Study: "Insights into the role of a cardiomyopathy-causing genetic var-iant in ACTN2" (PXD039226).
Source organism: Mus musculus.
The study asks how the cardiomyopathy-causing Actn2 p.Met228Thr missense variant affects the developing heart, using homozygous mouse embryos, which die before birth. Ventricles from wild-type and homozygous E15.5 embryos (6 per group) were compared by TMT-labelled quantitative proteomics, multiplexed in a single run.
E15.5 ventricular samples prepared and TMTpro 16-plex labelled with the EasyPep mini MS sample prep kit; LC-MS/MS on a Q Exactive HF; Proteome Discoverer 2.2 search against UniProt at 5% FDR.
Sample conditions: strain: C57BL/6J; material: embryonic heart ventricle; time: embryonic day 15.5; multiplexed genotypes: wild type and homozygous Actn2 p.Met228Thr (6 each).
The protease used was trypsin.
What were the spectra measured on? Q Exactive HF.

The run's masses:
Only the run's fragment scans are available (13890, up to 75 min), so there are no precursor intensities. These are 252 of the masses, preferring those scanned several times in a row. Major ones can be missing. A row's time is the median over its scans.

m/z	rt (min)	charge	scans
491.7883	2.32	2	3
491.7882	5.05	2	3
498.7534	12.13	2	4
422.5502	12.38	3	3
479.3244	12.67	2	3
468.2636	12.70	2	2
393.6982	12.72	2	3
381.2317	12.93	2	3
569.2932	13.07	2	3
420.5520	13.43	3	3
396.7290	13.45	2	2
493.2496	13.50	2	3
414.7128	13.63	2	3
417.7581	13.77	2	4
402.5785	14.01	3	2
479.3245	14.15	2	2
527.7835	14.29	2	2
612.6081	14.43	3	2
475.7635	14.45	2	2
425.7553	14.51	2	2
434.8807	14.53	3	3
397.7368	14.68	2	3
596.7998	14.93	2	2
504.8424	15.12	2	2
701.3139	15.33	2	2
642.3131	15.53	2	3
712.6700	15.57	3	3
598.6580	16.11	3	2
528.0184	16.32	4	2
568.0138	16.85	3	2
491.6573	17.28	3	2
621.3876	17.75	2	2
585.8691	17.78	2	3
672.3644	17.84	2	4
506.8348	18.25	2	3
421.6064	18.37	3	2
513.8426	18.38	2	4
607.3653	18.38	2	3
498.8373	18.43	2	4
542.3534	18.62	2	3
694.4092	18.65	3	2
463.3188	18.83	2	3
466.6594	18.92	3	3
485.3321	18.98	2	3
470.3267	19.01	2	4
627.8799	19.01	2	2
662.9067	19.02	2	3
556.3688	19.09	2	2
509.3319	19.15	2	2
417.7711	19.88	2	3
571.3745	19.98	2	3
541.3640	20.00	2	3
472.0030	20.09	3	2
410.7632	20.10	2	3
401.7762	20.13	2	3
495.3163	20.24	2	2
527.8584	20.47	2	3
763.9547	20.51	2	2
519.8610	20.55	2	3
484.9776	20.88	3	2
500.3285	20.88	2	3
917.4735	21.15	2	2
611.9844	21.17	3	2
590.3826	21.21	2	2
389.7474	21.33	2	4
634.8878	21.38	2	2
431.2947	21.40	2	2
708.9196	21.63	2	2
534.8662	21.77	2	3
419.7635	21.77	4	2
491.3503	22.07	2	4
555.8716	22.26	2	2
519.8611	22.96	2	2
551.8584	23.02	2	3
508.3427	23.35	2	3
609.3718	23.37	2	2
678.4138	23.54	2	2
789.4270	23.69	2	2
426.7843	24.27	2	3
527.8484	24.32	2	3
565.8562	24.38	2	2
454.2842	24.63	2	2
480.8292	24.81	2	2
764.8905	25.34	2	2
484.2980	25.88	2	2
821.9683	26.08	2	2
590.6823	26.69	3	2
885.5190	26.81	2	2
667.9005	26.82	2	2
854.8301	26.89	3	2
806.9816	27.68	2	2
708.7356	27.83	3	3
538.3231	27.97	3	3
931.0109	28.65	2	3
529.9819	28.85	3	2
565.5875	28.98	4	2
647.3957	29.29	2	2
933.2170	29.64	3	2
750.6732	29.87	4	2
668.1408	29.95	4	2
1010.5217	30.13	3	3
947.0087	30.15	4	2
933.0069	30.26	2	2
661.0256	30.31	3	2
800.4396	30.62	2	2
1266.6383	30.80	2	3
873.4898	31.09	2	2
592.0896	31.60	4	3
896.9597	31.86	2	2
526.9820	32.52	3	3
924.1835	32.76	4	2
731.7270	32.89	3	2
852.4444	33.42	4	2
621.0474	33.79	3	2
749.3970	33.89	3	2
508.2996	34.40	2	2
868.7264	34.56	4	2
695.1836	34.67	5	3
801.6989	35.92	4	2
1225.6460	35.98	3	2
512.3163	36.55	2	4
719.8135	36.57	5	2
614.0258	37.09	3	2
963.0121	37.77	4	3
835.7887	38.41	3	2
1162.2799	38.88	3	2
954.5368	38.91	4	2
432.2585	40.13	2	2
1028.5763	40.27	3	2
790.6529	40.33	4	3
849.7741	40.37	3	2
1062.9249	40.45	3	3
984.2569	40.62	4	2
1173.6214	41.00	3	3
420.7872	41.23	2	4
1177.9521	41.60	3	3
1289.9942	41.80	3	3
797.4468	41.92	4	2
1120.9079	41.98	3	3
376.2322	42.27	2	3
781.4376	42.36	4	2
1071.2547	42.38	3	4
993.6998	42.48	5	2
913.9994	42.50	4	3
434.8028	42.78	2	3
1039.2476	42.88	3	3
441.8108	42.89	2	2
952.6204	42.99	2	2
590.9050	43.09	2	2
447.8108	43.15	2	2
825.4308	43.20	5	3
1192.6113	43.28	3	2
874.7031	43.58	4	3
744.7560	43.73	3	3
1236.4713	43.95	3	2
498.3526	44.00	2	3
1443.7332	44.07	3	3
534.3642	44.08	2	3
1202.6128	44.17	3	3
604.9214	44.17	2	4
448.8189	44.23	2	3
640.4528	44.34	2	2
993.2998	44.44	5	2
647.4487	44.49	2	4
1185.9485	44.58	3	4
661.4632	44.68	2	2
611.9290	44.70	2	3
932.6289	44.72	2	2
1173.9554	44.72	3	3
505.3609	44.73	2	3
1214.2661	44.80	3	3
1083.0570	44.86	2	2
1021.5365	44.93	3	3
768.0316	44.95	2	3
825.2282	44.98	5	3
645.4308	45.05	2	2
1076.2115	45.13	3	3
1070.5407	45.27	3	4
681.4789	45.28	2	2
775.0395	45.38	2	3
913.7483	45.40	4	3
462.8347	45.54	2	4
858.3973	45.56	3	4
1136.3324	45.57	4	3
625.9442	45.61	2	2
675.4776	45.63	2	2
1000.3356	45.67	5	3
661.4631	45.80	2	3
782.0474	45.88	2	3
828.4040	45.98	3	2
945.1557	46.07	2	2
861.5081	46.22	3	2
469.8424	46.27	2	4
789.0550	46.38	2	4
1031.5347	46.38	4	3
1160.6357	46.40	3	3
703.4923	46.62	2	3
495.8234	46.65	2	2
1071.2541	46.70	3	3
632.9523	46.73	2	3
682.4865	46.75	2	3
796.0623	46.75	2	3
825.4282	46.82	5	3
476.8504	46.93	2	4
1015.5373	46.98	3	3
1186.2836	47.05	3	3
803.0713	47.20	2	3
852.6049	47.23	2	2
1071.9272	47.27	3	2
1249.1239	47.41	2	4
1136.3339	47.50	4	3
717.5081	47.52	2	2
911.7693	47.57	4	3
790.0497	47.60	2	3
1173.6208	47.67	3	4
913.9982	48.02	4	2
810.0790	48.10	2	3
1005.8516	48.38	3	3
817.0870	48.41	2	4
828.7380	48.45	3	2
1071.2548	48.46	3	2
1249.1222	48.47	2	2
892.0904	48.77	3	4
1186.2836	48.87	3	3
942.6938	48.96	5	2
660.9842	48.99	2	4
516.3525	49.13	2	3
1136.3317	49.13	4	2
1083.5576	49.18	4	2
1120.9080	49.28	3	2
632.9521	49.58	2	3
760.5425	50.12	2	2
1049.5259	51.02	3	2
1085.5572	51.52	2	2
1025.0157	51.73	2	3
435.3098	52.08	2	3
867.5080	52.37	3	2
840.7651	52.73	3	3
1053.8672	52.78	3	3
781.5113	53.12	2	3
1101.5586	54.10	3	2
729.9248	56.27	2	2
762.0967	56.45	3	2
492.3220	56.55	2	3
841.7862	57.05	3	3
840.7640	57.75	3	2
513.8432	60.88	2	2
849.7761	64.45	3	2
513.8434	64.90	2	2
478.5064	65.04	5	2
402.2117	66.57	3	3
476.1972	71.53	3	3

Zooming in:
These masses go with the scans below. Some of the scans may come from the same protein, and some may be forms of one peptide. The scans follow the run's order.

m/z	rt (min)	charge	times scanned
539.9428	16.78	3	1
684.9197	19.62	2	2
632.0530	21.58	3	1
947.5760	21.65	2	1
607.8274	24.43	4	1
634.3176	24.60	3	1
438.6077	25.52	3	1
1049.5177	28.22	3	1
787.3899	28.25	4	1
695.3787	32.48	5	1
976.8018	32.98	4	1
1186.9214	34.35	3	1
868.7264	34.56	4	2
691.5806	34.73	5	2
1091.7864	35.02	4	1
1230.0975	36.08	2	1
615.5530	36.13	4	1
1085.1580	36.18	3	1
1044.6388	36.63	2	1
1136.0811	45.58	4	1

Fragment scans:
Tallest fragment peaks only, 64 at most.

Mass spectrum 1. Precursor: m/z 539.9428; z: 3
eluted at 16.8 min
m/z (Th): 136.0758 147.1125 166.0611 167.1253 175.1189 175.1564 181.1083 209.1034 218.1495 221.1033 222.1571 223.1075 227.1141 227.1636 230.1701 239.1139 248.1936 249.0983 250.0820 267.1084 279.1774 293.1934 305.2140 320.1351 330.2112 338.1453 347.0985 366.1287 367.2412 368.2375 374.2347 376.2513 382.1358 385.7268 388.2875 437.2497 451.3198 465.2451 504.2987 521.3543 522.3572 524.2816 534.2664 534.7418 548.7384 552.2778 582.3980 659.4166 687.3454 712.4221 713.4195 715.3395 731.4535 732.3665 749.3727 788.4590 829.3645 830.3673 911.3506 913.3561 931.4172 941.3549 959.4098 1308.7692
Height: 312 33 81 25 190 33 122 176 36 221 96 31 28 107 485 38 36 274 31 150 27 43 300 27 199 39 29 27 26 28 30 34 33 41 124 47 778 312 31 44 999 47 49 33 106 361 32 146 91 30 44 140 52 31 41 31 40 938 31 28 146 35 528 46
Interpreted peaks:
  136.0758 Imm-Y
  181.1083 int. HA-CO
  209.1034 int. HA
  239.1139 int. EH-CO
  249.0983 int. EH-H2O
  267.1084 int. EH
  305.2140 intact tag
  320.1351 int. EHA-H2O
  330.2112 y3++
  338.1453 int. EHA
  366.1287 int. SYD
  382.1358 int. DEH
  385.7268 y4-H2O++
  437.2497 a1
  451.3198 y1
  465.2451 b1
  522.3572 y2
  524.2816 a2
  534.2664 p-NH3+++
  548.7384 b6++
  552.2778 b2
  659.4166 y3
  687.3454 a3
  715.3395 b3
  788.4590 y4
  830.3673 b4
  931.4172 a5
  959.4098 b5
Candidate peptides: {"[+304.2071]-C[+57.0215]SYDEHAK[+304.2071]": "99%"}
Protein: Albumin (Alb, P07724)

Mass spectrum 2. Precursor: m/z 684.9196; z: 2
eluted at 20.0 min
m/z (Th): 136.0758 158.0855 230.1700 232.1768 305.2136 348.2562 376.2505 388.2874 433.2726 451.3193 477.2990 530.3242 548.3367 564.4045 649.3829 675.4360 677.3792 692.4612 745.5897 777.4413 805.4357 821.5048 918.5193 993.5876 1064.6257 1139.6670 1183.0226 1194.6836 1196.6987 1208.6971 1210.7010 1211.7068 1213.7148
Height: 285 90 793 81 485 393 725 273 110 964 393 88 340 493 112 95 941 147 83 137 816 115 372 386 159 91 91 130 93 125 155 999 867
Interpreted peaks:
  305.2136 intact tag
  348.2562 a1
  376.2505 b1
  451.3193 y1
  477.2990 b2
  530.3242 b3-H2O
  548.3367 b3
  564.4045 y2
  649.3829 a4
  675.4360 y3-NH3
  677.3792 b4
  692.4612 y3
  777.4413 a5
  805.4357 b5
  821.5048 y4
  918.5193 b6
  993.5876 y6
Candidate peptides: {"[+304.2071]-ATAEQLK[+304.2071]": "99%"}
Protein: Albumin (Alb, P07724)

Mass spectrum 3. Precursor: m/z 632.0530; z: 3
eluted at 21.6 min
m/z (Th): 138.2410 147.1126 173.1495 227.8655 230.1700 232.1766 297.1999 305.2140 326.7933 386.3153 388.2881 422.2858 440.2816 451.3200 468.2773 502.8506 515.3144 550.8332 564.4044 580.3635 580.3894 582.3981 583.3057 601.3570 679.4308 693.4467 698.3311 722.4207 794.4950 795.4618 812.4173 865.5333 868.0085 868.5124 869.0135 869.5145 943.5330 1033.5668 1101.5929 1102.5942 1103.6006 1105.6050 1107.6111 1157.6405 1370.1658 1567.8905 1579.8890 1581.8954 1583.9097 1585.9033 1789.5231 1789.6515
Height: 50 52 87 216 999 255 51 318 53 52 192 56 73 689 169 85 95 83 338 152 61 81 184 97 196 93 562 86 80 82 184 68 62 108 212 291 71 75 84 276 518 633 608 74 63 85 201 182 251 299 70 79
Interpreted peaks:
  305.2140 intact tag
  451.3200 y1
  515.3144 b3++
  550.8332 b4++
  580.3635 y2
  601.3570 b5++
  693.4467 y3
  722.4207 b7++
  794.4950 y4
  865.5333 y5
  1157.6405 y7
Candidate peptides: {"[+304.2071]-K[+304.2071]YEATLEK[+304.2071]": "99%"}
Protein: Albumin (Alb, P07724)

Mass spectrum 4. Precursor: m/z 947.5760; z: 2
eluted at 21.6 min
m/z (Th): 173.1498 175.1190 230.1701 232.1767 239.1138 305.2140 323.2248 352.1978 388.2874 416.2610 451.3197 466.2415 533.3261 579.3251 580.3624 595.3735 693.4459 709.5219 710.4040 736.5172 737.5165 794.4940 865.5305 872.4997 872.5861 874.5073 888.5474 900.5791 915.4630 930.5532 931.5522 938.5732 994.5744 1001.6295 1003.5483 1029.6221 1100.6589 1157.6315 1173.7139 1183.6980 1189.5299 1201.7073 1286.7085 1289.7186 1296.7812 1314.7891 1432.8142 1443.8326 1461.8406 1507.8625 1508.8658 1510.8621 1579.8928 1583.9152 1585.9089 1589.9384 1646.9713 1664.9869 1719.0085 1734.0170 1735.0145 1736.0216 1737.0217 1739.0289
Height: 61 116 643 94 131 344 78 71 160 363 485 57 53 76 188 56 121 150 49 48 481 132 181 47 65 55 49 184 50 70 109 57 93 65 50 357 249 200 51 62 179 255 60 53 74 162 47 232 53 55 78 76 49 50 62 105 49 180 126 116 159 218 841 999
Same neutral mass as scan 3, at another charge and at about the same time. The peaks in common include scan 3's y1, y2, y3, y4, y5 and y7.
Interpreted peaks:
  305.2140 intact tag
  451.3197 y1
  579.3251 y7++
  580.3624 y2
  693.4459 y3
  709.5219 a1
  737.5165 b1
  794.4940 y4
  865.5305 y5
  872.5861 a2
  900.5791 b2
  938.5732 p-H2O++
  994.5744 y6
  1001.6295 a3
  1029.6221 b3
  1100.6589 b4
  1157.6315 y7
  1173.7139 a5
  1183.6980 b5-H2O
  1201.7073 b5
  1296.7812 b6-H2O
  1314.7891 b6
  1443.8326 b7
Candidate peptides: {"[+304.2071]-K[+304.2071]YEATLEK[+304.2071]": "99%"}
Protein: Albumin (Alb, P07724)

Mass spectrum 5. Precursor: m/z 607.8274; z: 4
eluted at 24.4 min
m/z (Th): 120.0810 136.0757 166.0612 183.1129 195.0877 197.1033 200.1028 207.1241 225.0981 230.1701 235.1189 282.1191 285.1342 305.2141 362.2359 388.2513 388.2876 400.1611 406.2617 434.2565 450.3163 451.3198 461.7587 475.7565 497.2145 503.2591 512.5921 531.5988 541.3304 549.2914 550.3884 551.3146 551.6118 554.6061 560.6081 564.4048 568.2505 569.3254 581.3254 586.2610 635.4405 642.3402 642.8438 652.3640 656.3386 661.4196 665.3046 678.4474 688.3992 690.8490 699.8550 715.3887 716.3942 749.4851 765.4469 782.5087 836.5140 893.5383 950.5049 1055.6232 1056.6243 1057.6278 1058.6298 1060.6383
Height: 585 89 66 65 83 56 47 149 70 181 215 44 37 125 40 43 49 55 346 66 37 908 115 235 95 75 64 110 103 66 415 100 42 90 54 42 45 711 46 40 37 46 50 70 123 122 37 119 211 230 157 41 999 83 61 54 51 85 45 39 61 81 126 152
Interpreted peaks:
  120.0810 Imm-F
  136.0757 Imm-Y
  195.0877 int. HG
  197.1033 int. SH-CO
  200.1028 int. AQ
  207.1241 int. PH-CO
  225.0981 int. SH
  235.1189 int. PH
  282.1191 int. SHG
  285.1342 int. HF
  305.2141 intact tag
  400.1611 int. HFD
  406.2617 b1
  451.3198 y1
  475.7565 b5++
  497.2145 int. PHFD
  512.5921 b10+++
  531.5988 b11+++
  541.3304 a2
  549.2914 b6++
  550.3884 y2
  551.3146 b2-H2O
  560.6081 b12+++
  569.3254 b2
  656.3386 b8++
  661.4196 y3-NH3
  678.4474 y3
  688.3992 a3
  690.8490 b9-H2O++
  699.8550 b9++
  716.3942 b3
  749.4851 y4
  836.5140 y5
  893.5383 y6
  950.5049 b5
Candidate peptides: {"[+304.2071]-TYFPHFDVSHGSAQVK[+304.2071]": "99%"}
Protein: Hemoglobin subunit alpha (Hba, P01942) (or a close relative)

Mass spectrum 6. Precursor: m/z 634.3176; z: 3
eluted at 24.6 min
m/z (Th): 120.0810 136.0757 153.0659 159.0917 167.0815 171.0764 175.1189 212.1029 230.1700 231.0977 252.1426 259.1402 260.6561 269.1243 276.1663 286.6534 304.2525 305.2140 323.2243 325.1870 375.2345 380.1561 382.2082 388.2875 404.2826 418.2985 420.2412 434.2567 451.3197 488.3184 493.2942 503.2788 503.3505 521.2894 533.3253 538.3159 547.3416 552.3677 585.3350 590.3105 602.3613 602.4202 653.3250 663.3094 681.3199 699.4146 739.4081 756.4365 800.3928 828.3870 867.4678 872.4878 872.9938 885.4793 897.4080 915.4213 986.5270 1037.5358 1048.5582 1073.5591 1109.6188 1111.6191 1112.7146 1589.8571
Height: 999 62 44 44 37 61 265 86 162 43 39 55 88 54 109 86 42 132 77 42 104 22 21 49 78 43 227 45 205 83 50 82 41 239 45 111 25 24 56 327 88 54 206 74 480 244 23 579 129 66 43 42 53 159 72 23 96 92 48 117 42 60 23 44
Interpreted peaks:
  120.0810 Imm-F
  175.1189 y1
  212.1029 int. PN
  231.0977 int. TE
  259.1402 y2-NH3
  269.1243 int. GPN
  276.1663 y2
  305.2140 intact tag
  325.1870 int. PNL
  375.2345 y3
  382.2082 int. GPNL
  420.2412 b1
  488.3184 y4
  493.2942 a2
  503.2788 b2-H2O
  521.2894 b2
  585.3350 y5-NH3
  602.3613 y5
  653.3250 a3
  663.3094 b3-H2O
  681.3199 b3
  699.4146 y6
  739.4081 y7-NH3
  756.4365 y7
  800.3928 a4
  828.3870 b4
  867.4678 y8-H2O
  885.4793 y8
  897.4080 b5-H2O
  915.4213 b5
  986.5270 y9
  1073.5591 y10
Candidate peptides: {"[+304.2071]-DTC[+57.0215]FSTEGPNLVTR": "99%"}
Protein: Albumin (Alb, P07724)

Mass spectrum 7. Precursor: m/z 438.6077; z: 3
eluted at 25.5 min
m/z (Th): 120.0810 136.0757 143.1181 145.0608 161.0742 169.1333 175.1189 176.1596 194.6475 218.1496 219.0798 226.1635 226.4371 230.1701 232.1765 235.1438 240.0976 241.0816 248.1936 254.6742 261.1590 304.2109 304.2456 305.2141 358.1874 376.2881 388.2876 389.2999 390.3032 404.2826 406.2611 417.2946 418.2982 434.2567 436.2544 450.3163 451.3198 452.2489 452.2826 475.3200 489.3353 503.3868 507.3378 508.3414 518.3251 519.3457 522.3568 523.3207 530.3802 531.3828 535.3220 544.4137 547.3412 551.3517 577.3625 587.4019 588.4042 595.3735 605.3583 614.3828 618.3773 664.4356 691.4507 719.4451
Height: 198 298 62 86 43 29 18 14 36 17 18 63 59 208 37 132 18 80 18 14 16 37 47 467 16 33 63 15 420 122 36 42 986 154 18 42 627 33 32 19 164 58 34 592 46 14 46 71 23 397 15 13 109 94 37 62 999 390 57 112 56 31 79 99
Interpreted peaks:
  145.0608 int. SG
  219.0798 int. MS
  226.1635 y1++
  254.6742 y2++
  305.2141 intact tag
  390.3032 a1
  418.2982 b1
  451.3198 y1
  503.3868 a2
  508.3414 y2
  531.3828 b2
  577.3625 y3-H2O
  588.4042 b3
  595.3735 y3
  691.4507 a4
  719.4451 b4
Candidate peptides: {"[+304.2071]-LLGMSGK[+304.2071]": "99%"}
Protein: Nucleophosmin (Npm1, Q61937)

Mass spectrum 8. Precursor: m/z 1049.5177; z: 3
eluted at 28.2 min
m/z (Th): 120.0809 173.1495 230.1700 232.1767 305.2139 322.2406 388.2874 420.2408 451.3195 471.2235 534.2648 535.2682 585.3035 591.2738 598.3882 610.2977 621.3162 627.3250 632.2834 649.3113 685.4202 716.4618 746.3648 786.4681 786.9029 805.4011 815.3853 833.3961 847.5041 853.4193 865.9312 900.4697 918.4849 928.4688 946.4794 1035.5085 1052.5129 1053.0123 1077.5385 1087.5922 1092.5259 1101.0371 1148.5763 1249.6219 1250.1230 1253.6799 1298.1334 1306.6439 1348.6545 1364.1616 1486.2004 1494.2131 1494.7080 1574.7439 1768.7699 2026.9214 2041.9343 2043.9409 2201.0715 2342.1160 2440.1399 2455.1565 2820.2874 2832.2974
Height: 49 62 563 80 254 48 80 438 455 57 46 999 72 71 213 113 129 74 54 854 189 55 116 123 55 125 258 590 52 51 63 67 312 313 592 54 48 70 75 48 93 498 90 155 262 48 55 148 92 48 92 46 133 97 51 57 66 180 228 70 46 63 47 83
Interpreted peaks:
  120.0809 Imm-F
  305.2139 intact tag
  420.2408 b1
  451.3195 y1
  471.2235 int. PPFE
  535.2682 b2
  598.3882 y2
  621.3162 a3
  627.3250 int. PPFER
  632.2834 b3-NH3
  649.3113 b3
  685.4202 y3
  746.3648 b4
  786.4681 y4
  786.9029 b11++
  805.4011 a5
  815.3853 b5-H2O
  833.3961 b5
  865.9312 y12++
  918.4849 a6
  928.4688 b6-H2O
  946.4794 b6
  1035.5085 b16++
  1052.5129 y15++
  1053.0123 y15++ iso1
  1077.5385 y6
  1101.0371 b17++
  1148.5763 y7
  1249.6219 y19++
  1250.1230 y19++ iso1
  1298.1334 y20-NH3++
  1306.6439 y20++
  1348.6545 y9
  1364.1616 y21++
  1574.7439 y11
Candidate peptides: {"[+304.2071]-DDNPSLPPFERPEAEAMC[+57.0215]TSFK[+304.2071]": "99%"}
Protein: Albumin (Alb, P07724)

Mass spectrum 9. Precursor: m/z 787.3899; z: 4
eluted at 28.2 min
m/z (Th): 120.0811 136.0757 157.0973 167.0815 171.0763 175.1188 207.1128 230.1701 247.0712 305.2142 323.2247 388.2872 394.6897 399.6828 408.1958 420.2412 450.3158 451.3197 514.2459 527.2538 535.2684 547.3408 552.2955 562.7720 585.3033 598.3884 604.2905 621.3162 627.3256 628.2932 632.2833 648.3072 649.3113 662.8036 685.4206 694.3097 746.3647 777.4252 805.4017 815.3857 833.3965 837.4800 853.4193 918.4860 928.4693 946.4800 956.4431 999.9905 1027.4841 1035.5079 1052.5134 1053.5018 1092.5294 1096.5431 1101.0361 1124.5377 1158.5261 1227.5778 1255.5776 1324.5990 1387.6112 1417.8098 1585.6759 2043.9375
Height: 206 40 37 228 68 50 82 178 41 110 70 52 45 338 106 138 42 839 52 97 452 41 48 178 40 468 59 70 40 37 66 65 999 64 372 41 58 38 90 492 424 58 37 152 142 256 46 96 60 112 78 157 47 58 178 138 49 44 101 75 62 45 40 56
Same neutral mass as scan 8, at another charge and at about the same time. Shared peaks include that scan's b5, b6, b16++, b17++, y1, y2, y3 and y15++.
Interpreted peaks:
  120.0811 Imm-F
  305.2142 intact tag
  420.2412 b1
  451.3197 y1
  535.2684 b2
  598.3884 y2
  621.3162 a3
  627.3256 int. PPFER
  632.2833 b3-NH3
  649.3113 b3
  685.4206 y3
  746.3647 b4
  805.4017 a5
  815.3857 b5-H2O
  833.3965 b5
  918.4860 a6
  928.4693 b6-H2O
  946.4800 b6
  999.9905 b15++
  1035.5079 b16++
  1052.5134 y15++
  1101.0361 b17++
Candidate peptides: {"[+304.2071]-DDNPSLPPFERPEAEAMC[+57.0215]TSFK[+304.2071]": "99%"}
Protein: Albumin (Alb, P07724)

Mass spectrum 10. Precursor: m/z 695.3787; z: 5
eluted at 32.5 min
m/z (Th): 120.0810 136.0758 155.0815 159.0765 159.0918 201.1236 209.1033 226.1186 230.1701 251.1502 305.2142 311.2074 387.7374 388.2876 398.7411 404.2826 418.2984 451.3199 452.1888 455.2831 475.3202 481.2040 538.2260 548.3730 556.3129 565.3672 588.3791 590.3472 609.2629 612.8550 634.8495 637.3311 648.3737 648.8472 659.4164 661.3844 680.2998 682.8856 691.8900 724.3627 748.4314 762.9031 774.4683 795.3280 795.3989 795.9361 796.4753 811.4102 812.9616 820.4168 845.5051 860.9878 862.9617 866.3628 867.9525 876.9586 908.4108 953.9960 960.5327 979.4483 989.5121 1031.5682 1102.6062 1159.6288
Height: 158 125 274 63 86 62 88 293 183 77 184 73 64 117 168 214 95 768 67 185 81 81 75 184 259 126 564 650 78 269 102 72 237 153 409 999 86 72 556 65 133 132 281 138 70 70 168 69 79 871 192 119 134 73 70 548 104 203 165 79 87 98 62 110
Interpreted peaks:
  155.0815 int. PG
  159.0765 int. SA
  201.1236 int. LS
  209.1033 int. HA
  226.1186 int. PGA
  251.1502 int. HL
  305.2142 intact tag
  398.7411 y4++
  404.2826 b1
  451.3199 y1
  455.2831 y5++
  475.3202 b2
  481.2040 int. HLDD
  556.3129 y7++
  588.3791 y2
  590.3472 b3
  612.8550 y8++
  648.3737 y9++
  648.8472 b11++
  659.4164 y3
  661.3844 b4
  682.8856 y10-H2O++
  691.8900 y10++
  748.4314 y11++
  762.9031 b13++
  774.4683 b5
  796.4753 y4
  811.4102 b14-H2O++
  820.4168 b14++
  845.5051 b6
  860.9878 y14++
  867.9525 b15-H2O++
  876.9586 b15++
  953.9960 b17++
  960.5327 b7
  989.5121 b18++
  1031.5682 b8
  1102.6062 b9
  1159.6288 b10
Candidate peptides: {"[+304.2071]-VADALAS[+27.9949]AAGHLDDLPGALSALSDLHAHK[+304.2071]": "90%"}
Protein: Hemoglobin subunit alpha (Hba, P01942) (or a close relative)

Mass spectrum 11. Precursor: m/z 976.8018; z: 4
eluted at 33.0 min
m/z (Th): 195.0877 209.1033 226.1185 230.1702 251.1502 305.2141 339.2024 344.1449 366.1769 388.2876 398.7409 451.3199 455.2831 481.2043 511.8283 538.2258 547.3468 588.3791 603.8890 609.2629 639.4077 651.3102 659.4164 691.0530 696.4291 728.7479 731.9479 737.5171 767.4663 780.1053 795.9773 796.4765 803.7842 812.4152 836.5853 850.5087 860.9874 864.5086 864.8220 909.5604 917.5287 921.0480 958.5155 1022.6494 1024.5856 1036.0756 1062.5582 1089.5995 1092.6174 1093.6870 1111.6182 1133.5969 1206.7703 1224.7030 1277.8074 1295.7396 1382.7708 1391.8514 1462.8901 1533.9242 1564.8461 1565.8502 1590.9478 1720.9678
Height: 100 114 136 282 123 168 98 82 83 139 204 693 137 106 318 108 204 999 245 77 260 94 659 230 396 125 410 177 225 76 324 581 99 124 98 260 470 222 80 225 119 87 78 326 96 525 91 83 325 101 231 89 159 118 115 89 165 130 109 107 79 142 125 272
Interpreted peaks:
  195.0877 int. GH
  209.1033 int. HA
  226.1185 int. PGA
  251.1502 int. HL
  305.2141 intact tag
  339.2024 int. LPGA
  344.1449 int. LDD
  366.1769 int. HLD
  398.7409 y4++
  451.3199 y1
  455.2831 y5++
  481.2043 int. HLDD
  511.8283 b4++
  547.3468 b5++
  588.3791 y2
  603.8890 b6++
  639.4077 b7++
  659.4164 y3
  691.0530 b15+++
  696.4291 b8++
  728.7479 b16+++
  731.9479 b9++
  737.5171 b1
  767.4663 b10++
  780.1053 b18+++
  795.9773 b11++
  796.4765 y4
  803.7842 b19+++
  836.5853 b2
  860.9874 y14++
  864.5086 b12++
  909.5604 y5
  917.5287 y15++
  921.0480 b13++
  1022.6494 b4
  1024.5856 y6
  1036.0756 b15++
  1092.6174 b16++
  1093.6870 b5
  1111.6182 y7
  1206.7703 b6
  1224.7030 y8
  1277.8074 b7
  1295.7396 y9
  1382.7708 y10
  1391.8514 b8
  1462.8901 b9
  1533.9242 b10
  1590.9478 b11
  1720.9678 y14
Candidate peptides: {"[+304.2071]-K[+304.2071]VADALANAAGHLDDLPGALSALSDLHAHK[+304.2071]": "99%"}
Protein: a variant or close relative of Hemoglobin subunit alpha (Hba, P01942)

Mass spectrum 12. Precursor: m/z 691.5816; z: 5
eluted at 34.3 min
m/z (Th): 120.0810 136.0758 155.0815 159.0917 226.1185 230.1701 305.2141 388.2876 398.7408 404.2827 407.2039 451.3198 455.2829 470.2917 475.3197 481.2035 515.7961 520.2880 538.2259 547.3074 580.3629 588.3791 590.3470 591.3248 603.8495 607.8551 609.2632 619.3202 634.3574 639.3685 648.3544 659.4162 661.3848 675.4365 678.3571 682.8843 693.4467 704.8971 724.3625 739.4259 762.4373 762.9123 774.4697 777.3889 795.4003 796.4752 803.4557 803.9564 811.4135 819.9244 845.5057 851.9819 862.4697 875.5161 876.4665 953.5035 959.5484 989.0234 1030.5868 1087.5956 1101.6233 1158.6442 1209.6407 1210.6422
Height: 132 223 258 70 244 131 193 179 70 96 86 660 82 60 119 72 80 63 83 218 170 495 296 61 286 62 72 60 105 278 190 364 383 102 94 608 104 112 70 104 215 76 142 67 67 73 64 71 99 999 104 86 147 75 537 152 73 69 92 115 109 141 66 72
Compared with scan 11, the neutral mass is about 450.31 Da lighter. The peaks in common include that scan's y1, y2, y3, y4, y4++ and y5++.
Interpreted peaks:
  155.0815 int. PG
  226.1185 int. PGA
  305.2141 intact tag
  398.7408 y4++
  404.2827 b1
  451.3198 y1
  455.2829 y5++
  475.3197 b2
  481.2035 int. HLDD
  547.3074 y7++
  588.3791 y2
  590.3470 b3
  603.8495 y8++
  639.3685 y9++
  648.3544 b11++
  659.4162 y3
  661.3848 b4
  682.8843 y10++
  704.8971 b12++
  739.4259 y11++
  774.4697 b5
  796.4752 y4
  803.4557 y13++
  803.9564 y13++ iso1
  811.4135 b14-NH3++
  819.9244 b14++
  845.5057 b6
  851.9819 y14++
  876.4665 b15++
  953.5035 b17++
  959.5484 b7
  989.0234 b18++
  1030.5868 b8
  1101.6233 b9
  1158.6442 b10
Candidate peptides: {"[+304.2071]-VADALANAAGHLDDLPGALSALSD[-18.0106]LHAHK[+304.2071]": "75%", "[+304.2071]-VADALANAAGHLDDLPGALSALS[-18.0106]DLHAHK[+304.2071]": "10%"}
Too few site-determining ions to place the modification firmly.
Protein: a variant or close relative of Hemoglobin subunit alpha (Hba, P01942)

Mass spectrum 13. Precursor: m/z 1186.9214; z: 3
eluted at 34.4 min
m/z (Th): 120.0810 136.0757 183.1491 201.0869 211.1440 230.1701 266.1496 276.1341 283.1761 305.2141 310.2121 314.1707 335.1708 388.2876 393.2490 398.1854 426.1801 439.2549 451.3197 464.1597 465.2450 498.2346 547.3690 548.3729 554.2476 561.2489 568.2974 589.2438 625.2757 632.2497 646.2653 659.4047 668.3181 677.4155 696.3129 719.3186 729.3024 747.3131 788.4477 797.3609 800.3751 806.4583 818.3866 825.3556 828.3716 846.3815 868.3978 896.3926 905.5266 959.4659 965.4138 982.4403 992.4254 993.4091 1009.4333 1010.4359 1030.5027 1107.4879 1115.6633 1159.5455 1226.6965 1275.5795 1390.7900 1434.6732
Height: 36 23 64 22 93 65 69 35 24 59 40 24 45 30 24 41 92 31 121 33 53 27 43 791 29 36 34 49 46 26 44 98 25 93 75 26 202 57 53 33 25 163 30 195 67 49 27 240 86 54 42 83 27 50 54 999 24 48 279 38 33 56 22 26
Interpreted peaks:
  120.0810 Imm-F
  136.0757 Imm-Y
  183.1491 int. PL-CO
  201.0869 int. AE
  211.1440 int. PL
  266.1496 int. PPA
  276.1341 int. FQ
  305.2141 intact tag
  310.2121 int. PLV
  314.1707 int. LAE
  426.1801 int. PPAC[+57.0215]
  439.2549 int. PLVE
  451.3197 y1
  465.2450 b1
  548.3729 y2
  568.2974 int. PLVEE
  589.2438 int. PPAC[+57.0215]Y
  625.2757 b2
  646.2653 int. PPAC[+57.0215]YG
  659.4047 y3-H2O
  668.3181 a3
  677.4155 y3
  696.3129 b3
  788.4477 y4-H2O
  797.3609 a4
  806.4583 y4
  825.3556 b4
  868.3978 a5
  896.3926 b5
  905.5266 y5
  982.4403 a6
  992.4254 b6-H2O
  993.4091 b6-NH3
  1010.4359 b6
  1107.4879 b7
  1115.6633 y7
  1226.6965 y8-NH3
  1275.5795 b9
  1390.7900 y9
Candidate peptides: {"[+304.2071]-C[+57.0215]C[+57.0215]AEANPPAC[+57.0215]YGTVLAEFQPLVEEPK[+304.2071]": "99%"}
Protein: Albumin (Alb, P07724)

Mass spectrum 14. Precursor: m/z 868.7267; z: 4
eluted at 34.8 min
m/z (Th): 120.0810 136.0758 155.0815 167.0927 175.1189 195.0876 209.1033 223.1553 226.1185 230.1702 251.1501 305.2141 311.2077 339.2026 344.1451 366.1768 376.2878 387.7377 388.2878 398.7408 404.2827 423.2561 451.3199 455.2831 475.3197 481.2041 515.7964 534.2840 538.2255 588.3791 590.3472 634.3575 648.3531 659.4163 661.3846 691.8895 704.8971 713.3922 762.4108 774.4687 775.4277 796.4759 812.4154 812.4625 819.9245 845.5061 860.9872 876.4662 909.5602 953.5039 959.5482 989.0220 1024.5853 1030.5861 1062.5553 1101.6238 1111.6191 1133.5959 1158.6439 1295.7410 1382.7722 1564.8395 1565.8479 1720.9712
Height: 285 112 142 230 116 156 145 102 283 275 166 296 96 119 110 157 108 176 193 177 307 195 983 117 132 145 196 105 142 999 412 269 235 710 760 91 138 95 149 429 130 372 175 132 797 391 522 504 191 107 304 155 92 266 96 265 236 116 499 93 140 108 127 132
Compared with scan 11, the neutral mass is about 432.30 Da lighter. Shared peaks include that scan's y5, y5++, y6, y7, y9, y10, y14 and y14++. Shifted by that mass: that scan's b2 to 404.2827 (b1 here), b4 to 590.3472 (b3 here), b5 to 661.3846 (b4 here), b6 to 774.4687 (b5 here), b7 to 845.5061 (b6 here).
Interpreted peaks:
  155.0815 int. PG
  167.0927 int. GH-CO
  195.0876 int. GH
  209.1033 int. HA
  223.1553 int. HL-CO
  226.1185 int. PGA
  251.1501 int. HL
  305.2141 intact tag
  339.2026 int. LPGA
  344.1451 int. LDD
  366.1768 int. HLD
  376.2878 a1
  398.7408 y4++
  404.2827 b1
  451.3199 y1
  455.2831 y5++
  475.3197 b2
  481.2041 int. HLDD
  588.3791 y2
  590.3472 b3
  648.3531 b11++
  659.4163 y3
  661.3846 b4
  691.8895 y10++
  704.8971 b12++
  762.4108 b13++
  774.4687 b5
  796.4759 y4
  812.4625 y13++
  819.9245 b14++
  845.5061 b6
  860.9872 y14++
  876.4662 b15++
  909.5602 y5
  953.5039 b17++
  959.5482 b7
  989.0220 b18++
  1024.5853 y6
  1030.5861 b8
  1101.6238 b9
  1111.6191 y7
  1158.6439 b10
  1295.7410 y9
  1382.7722 y10
  1720.9712 y14
Candidate peptides: {"[+304.2071]-VADALANAAGHLDDLPGALSALSDLHAHK[+304.2071]": "99%"}
Protein: a variant or close relative of Hemoglobin subunit alpha (Hba, P01942)

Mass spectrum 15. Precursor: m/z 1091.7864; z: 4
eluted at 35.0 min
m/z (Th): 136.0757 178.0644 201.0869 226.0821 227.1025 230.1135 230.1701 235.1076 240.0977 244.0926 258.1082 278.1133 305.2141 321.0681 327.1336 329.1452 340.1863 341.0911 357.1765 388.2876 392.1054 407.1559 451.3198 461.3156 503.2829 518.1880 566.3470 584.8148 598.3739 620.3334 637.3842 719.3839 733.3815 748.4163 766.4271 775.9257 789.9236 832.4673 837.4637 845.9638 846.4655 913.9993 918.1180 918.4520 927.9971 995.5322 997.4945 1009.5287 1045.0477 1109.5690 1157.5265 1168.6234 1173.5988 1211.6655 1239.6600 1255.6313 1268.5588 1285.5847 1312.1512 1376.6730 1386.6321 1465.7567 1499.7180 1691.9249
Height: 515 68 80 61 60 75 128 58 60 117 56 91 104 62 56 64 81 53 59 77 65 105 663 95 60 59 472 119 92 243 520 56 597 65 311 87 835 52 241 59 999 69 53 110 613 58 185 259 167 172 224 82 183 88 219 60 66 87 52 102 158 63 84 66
Interpreted peaks:
  136.0757 Imm-Y
  201.0869 int. AE
  226.0821 int. NE-H2O
  227.1025 int. PE
  230.1135 int. TQ
  235.1076 int. YA
  240.0977 int. EQ-H2O
  244.0926 int. NE
  258.1082 int. EQ
  278.1133 int. YN
  305.2141 intact tag
  321.0681 int. C[+57.0215]C[+57.0215]
  327.1336 int. YY
  329.1452 int. AEQ
  340.1863 int. PEL
  357.1765 int. NEI
  392.1054 int. C[+57.0215]C[+57.0215]A
  407.1559 int. YNE
  451.3198 y1
  461.3156 b1
  503.2829 b5++
  566.3470 y2
  584.8148 b6++
  598.3739 b2
  620.3334 b7++
  637.3842 y3
  733.3815 b9++
  748.4163 y4-H2O
  766.4271 y4
  789.9236 b10++
  837.4637 y5
  846.4655 b11++
  918.1180 b19+++
  918.4520 b19+++ iso1
  927.9971 b12++
  997.4945 y6
  1009.5287 b13++
  1045.0477 b14++
  1109.5690 b15++
  1157.5265 y7
  1168.6234 b6
  1173.5988 b16++
  1211.6655 a7
  1239.6600 b7
  1268.5588 y8-NH3
  1285.5847 y8
  1312.1512 b18++
  1376.6730 b19++
  1386.6321 y9
  1465.7567 b9
  1499.7180 y10
  1691.9249 b11
Candidate peptides: {"[+304.2071]-RHPYFYAPELLYYAEQYNEILTQC[+57.0215]C[+57.0215]AEADK[+304.2071]": "99%"}
Protein: Albumin (Alb, P07724)

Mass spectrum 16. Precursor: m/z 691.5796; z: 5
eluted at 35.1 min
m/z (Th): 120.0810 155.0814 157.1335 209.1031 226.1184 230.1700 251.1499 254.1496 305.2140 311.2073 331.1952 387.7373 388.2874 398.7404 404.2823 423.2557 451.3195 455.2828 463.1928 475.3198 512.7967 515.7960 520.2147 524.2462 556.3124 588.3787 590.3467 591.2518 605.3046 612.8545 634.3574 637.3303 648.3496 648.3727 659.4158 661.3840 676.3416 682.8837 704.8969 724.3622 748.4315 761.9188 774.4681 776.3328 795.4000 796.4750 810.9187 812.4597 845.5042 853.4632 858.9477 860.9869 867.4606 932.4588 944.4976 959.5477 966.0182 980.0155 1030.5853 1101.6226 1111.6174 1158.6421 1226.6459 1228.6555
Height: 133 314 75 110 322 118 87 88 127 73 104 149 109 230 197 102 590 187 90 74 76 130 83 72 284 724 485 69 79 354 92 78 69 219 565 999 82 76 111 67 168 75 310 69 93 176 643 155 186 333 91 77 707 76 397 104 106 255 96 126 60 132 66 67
Interpreted peaks:
  155.0814 int. PG
  209.1031 int. HA
  226.1184 int. PGA
  251.1499 int. HL
  305.2140 intact tag
  398.7404 y4++
  404.2823 b1
  451.3195 y1
  455.2828 y5++
  463.1928 int. HLDD[-18.0106]
  475.3198 b2
  512.7967 y6++
  556.3124 y7++
  588.3787 y2
  590.3467 b3
  612.8545 y8++
  648.3496 b11++
  648.3727 y9++
  659.4158 y3
  661.3840 b4
  682.8837 y10-H2O++
  704.8969 b12++
  748.4315 y11++
  774.4681 b5
  796.4750 y4
  810.9187 b14++
  812.4597 y13++
  845.5042 b6
  858.9477 b15-NH3++
  860.9869 y14++
  867.4606 b15++
  944.4976 b17++
  959.5477 b7
  980.0155 b18++
  1030.5853 b8
  1101.6226 b9
  1111.6174 y7
  1158.6421 b10
Candidate peptides: {"[+304.2071]-VADALANAAGHLDD[-18.0106]LPGALSALSDLHAHK[+304.2071]": "45%", "[+304.2071]-VADALANAAGHLD[-18.0106]DLPGALSALSDLHAHK[+304.2071]": "45%"}
Too few site-determining ions to place the modification firmly.
Protein: a variant or close relative of Hemoglobin subunit alpha (Hba, P01942)

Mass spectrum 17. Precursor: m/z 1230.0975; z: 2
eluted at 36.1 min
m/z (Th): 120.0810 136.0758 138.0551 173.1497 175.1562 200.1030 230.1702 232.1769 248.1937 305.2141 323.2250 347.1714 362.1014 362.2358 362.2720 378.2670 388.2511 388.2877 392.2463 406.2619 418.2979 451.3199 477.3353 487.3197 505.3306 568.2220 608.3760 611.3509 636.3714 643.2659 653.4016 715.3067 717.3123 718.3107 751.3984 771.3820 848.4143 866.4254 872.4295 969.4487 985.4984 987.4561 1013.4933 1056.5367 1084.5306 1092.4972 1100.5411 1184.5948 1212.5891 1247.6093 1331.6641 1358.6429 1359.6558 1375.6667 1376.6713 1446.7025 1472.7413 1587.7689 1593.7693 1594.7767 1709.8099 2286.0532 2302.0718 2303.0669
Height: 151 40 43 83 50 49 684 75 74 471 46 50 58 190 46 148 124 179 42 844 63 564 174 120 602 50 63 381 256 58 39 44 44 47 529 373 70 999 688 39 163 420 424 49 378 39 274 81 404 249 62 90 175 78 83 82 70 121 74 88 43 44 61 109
Interpreted peaks:
  120.0810 Imm-F
  200.1030 int. AQ
  305.2141 intact tag
  347.1714 int. FAQ
  362.1014 int. MDD
  378.2670 a1
  406.2619 b1
  451.3199 y1
  477.3353 a2
  487.3197 b2-H2O
  505.3306 b2
  608.3760 a3
  611.3509 y2
  636.3714 b3
  751.3984 b4
  771.3820 y3
  848.4143 b5-H2O
  866.4254 b5
  872.4295 y4
  969.4487 y5-H2O
  985.4984 a6
  987.4561 y5
  1013.4933 b6
  1056.5367 a7
  1084.5306 b7
  1100.5411 y6
  1184.5948 a8
  1212.5891 b8
  1247.6093 y7
  1331.6641 a9
  1358.6429 y8-NH3
  1359.6558 b9
  1375.6667 y8
  1376.6713 y8 iso1
  1446.7025 y9
  1472.7413 b10
  1587.7689 b11
  1593.7693 y10
  1594.7767 y10 iso1
Candidate peptides: {"[+304.2071]-TVMDDFAQFLDTC[+57.0215]C[+57.0215]K[+304.2071]": "99%"}
Protein: Albumin (Alb, P07724)

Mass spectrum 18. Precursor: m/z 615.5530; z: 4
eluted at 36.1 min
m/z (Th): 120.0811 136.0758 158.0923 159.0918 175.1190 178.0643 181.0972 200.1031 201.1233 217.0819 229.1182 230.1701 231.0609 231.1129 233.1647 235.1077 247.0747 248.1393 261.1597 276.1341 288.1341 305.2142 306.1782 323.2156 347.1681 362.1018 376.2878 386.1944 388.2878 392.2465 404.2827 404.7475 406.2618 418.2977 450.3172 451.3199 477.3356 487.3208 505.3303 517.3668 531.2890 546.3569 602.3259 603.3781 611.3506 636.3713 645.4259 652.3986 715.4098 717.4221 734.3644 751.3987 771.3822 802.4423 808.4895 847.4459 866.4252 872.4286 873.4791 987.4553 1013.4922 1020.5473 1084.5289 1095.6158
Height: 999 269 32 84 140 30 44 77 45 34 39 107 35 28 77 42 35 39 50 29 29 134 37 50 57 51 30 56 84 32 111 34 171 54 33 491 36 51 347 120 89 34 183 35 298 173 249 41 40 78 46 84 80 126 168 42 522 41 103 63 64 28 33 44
The same neutral mass as scan 17, at another charge and at about the same time. Shared peaks include scan 17's b5, b6, b7, y1, y2, y3, y4 and y5.
Interpreted peaks:
  120.0811 Imm-F
  200.1031 int. AQ
  201.1233 int. LD-CO
  217.0819 int. DT
  229.1182 int. LD
  231.0609 int. DD
  233.1647 int. FL-CO
  247.0747 int. MD
  248.1393 int. QF-CO
  261.1597 int. FL
  276.1341 int. QF
  305.2142 intact tag
  306.1782 y2++
  362.1018 int. MDD
  386.1944 y3++
  406.2618 b1
  451.3199 y1
  477.3356 a2
  487.3208 b2-H2O
  505.3303 b2
  611.3506 y2
  636.3713 b3
  751.3987 b4
  771.3822 y3
  866.4252 b5
  872.4286 y4
  987.4553 y5
  1013.4922 b6
  1084.5289 b7
Candidate peptides: {"[+304.2071]-TVMDDFAQFLDTC[+57.0215]C[+57.0215]K[+304.2071]": "99%"}
Protein: Albumin (Alb, P07724)

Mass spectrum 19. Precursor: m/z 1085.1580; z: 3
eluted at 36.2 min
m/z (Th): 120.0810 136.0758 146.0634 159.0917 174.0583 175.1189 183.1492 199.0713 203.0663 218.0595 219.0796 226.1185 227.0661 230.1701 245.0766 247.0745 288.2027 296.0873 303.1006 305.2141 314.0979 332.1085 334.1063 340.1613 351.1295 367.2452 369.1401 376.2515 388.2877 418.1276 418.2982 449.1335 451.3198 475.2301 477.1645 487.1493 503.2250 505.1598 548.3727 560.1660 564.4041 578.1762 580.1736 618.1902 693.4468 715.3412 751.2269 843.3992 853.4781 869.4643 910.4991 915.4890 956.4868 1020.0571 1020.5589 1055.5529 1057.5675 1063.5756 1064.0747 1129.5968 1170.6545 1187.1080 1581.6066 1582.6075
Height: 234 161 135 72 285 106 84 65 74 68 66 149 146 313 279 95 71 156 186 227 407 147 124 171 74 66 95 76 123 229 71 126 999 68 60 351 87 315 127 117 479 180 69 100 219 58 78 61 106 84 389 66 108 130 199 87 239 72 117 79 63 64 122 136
Interpreted peaks:
  120.0810 Imm-F
  136.0758 Imm-Y
  146.0634 a1
  174.0583 b1
  203.0663 int. DS
  218.0595 int. GC[+57.0215]
  219.0796 int. SM
  226.1185 int. PQ
  227.0661 int. ED-H2O
  245.0766 int. ED
  247.0745 int. MD
  303.1006 b2
  305.2141 intact tag
  314.0979 int. EDS-H2O
  332.1085 int. EDS
  334.1063 int. DSM
  340.1613 int. PQN
  367.2452 int. PLR
  418.1276 b3
  449.1335 int. DSMD
  451.3198 y1
  477.1645 a4
  487.1493 b4-H2O
  503.2250 int. PQNY
  505.1598 b4
  564.4041 y2
  618.1902 b5-H2O
  693.4468 y3
  751.2269 b6
  853.4781 y4
  910.4991 y5
  1020.0571 y14++
  1020.5589 y14++ iso1
  1057.5675 y6
  1063.5756 y15++
  1064.0747 y15++ iso1
  1170.6545 y7
  1581.6066 b13
  1582.6075 b13 iso1
Candidate peptides: {"[+42.0106]-MEDSMDMDMSPLRPQNYLFGC[+57.0215]ELK[+304.2071]": "99%"}
Protein: Nucleophosmin (Npm1, Q61937)

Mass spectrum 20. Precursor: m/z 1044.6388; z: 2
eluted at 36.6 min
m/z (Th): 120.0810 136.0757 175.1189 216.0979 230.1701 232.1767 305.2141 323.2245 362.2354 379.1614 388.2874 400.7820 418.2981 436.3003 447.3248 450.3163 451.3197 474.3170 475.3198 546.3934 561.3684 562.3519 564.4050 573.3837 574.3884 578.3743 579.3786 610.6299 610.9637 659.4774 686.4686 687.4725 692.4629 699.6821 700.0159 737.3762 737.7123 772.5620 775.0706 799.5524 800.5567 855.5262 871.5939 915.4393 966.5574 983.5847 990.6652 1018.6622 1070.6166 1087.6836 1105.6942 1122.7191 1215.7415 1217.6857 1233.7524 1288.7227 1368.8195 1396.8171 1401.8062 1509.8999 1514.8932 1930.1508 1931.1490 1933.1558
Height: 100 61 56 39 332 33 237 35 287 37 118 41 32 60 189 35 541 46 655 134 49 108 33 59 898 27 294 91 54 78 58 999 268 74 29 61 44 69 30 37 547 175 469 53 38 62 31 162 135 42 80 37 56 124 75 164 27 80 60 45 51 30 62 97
Interpreted peaks:
  120.0810 Imm-F
  136.0757 Imm-Y
  216.0979 int. SQ
  305.2141 intact tag
  362.2354 b1
  379.1614 int. SQY
  447.3248 a2
  451.3197 y1
  475.3198 b2
  546.3934 a3
  561.3684 y2-H2O
  562.3519 y2-NH3
  574.3884 b3
  579.3786 y2
  659.4774 a4
  687.4725 b4
  692.4629 y3
  772.5620 a5
  800.5567 b5
  855.5262 y4
  871.5939 b6
  966.5574 y5-NH3
  983.5847 y5
  990.6652 a7
  1018.6622 b7
  1070.6166 y6
  1087.6836 b8-H2O
  1105.6942 b8
  1215.7415 b9-H2O
  1217.6857 y7
  1233.7524 b9
  1288.7227 y8
  1368.8195 a10
  1396.8171 b10
  1401.8062 y9
  1509.8999 b11
  1514.8932 y10
Candidate peptides: {"[+304.2071]-GLVLIAFSQYLQK[+304.2071]": "99%"}
Protein: Albumin (Alb, P07724)

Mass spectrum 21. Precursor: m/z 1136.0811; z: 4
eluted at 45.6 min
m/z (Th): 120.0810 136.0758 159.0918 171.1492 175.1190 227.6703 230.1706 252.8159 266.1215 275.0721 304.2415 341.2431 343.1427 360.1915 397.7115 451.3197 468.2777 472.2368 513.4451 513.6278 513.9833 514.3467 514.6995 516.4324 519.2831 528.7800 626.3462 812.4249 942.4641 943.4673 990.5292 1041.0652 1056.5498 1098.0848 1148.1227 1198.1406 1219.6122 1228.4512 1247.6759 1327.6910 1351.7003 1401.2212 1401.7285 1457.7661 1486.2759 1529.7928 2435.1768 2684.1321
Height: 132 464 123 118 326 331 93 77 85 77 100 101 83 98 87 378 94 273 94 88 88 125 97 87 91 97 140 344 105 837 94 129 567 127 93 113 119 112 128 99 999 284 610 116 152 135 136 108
Interpreted peaks: nothing assigned
Candidate peptides: unknown

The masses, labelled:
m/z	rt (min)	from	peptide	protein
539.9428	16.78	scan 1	[+304.2071]-C[+57.0215]SYDEHAK[+304.2071]	Alb
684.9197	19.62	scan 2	[+304.2071]-ATAEQLK[+304.2071]	Alb
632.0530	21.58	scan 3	[+304.2071]-K[+304.2071]YEATLEK[+304.2071]	Alb
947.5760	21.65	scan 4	[+304.2071]-K[+304.2071]YEATLEK[+304.2071]	Alb
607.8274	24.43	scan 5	[+304.2071]-TYFPHFDVSHGSAQVK[+304.2071]	Hba (or a close relative)
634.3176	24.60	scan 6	[+304.2071]-DTC[+57.0215]FSTEGPNLVTR	Alb
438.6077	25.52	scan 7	[+304.2071]-LLGMSGK[+304.2071]	Npm1
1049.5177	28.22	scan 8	[+304.2071]-DDNPSLPPFERPEAEAMC[+57.0215]TSFK[+304.2071]	Alb
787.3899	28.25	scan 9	[+304.2071]-DDNPSLPPFERPEAEAMC[+57.0215]TSFK[+304.2071]	Alb
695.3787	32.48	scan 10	[+304.2071]-VADALAS[+27.9949]AAGHLDDLPGALSALSDLHAHK[+304.2071]	Hba (or a close relative)
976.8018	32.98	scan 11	[+304.2071]-K[+304.2071]VADALANAAGHLDDLPGALSALSDLHAHK[+304.2071]	a variant or close relative of Hba
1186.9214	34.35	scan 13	[+304.2071]-C[+57.0215]C[+57.0215]AEANPPAC[+57.0215]YGTVLAEFQPLVEEPK[+304.2071]	Alb
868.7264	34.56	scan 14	[+304.2071]-VADALANAAGHLDDLPGALSALSDLHAHK[+304.2071]	a variant or close relative of Hba
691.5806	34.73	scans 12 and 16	[+304.2071]-VADALANAAGHLDDLPGALSALSD[-18.0106]LHAHK[+304.2071] (site uncertain)	a variant or close relative of Hba
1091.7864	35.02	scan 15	[+304.2071]-RHPYFYAPELLYYAEQYNEILTQC[+57.0215]C[+57.0215]AEADK[+304.2071]	Alb
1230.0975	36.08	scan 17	[+304.2071]-TVMDDFAQFLDTC[+57.0215]C[+57.0215]K[+304.2071]	Alb
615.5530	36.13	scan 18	[+304.2071]-TVMDDFAQFLDTC[+57.0215]C[+57.0215]K[+304.2071]	Alb
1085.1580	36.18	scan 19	[+42.0106]-MEDSMDMDMSPLRPQNYLFGC[+57.0215]ELK[+304.2071]	Npm1
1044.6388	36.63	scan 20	[+304.2071]-GLVLIAFSQYLQK[+304.2071]	Alb
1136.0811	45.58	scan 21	unassigned	-

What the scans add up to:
- Scans 1, 2, 3, 4, 6, 8, 9, 13, 15, 17, 18 and 20: 9 peptides of Albumin (Alb, P07724). These scans cover residues 45-65, 131-152, 169-198, 376-409, 563-584 and 589-602 of its 608 residues.
- Scans 5, 10, 11, 12, 14 and 16: 4 peptides of Hemoglobin subunit alpha (Hba, P01942) or of its close relatives.
- Scans 7 and 19: 2 peptides of Nucleophosmin (Npm1, Q61937). These scans cover residues 1-24 and 135-141 of its 292 residues.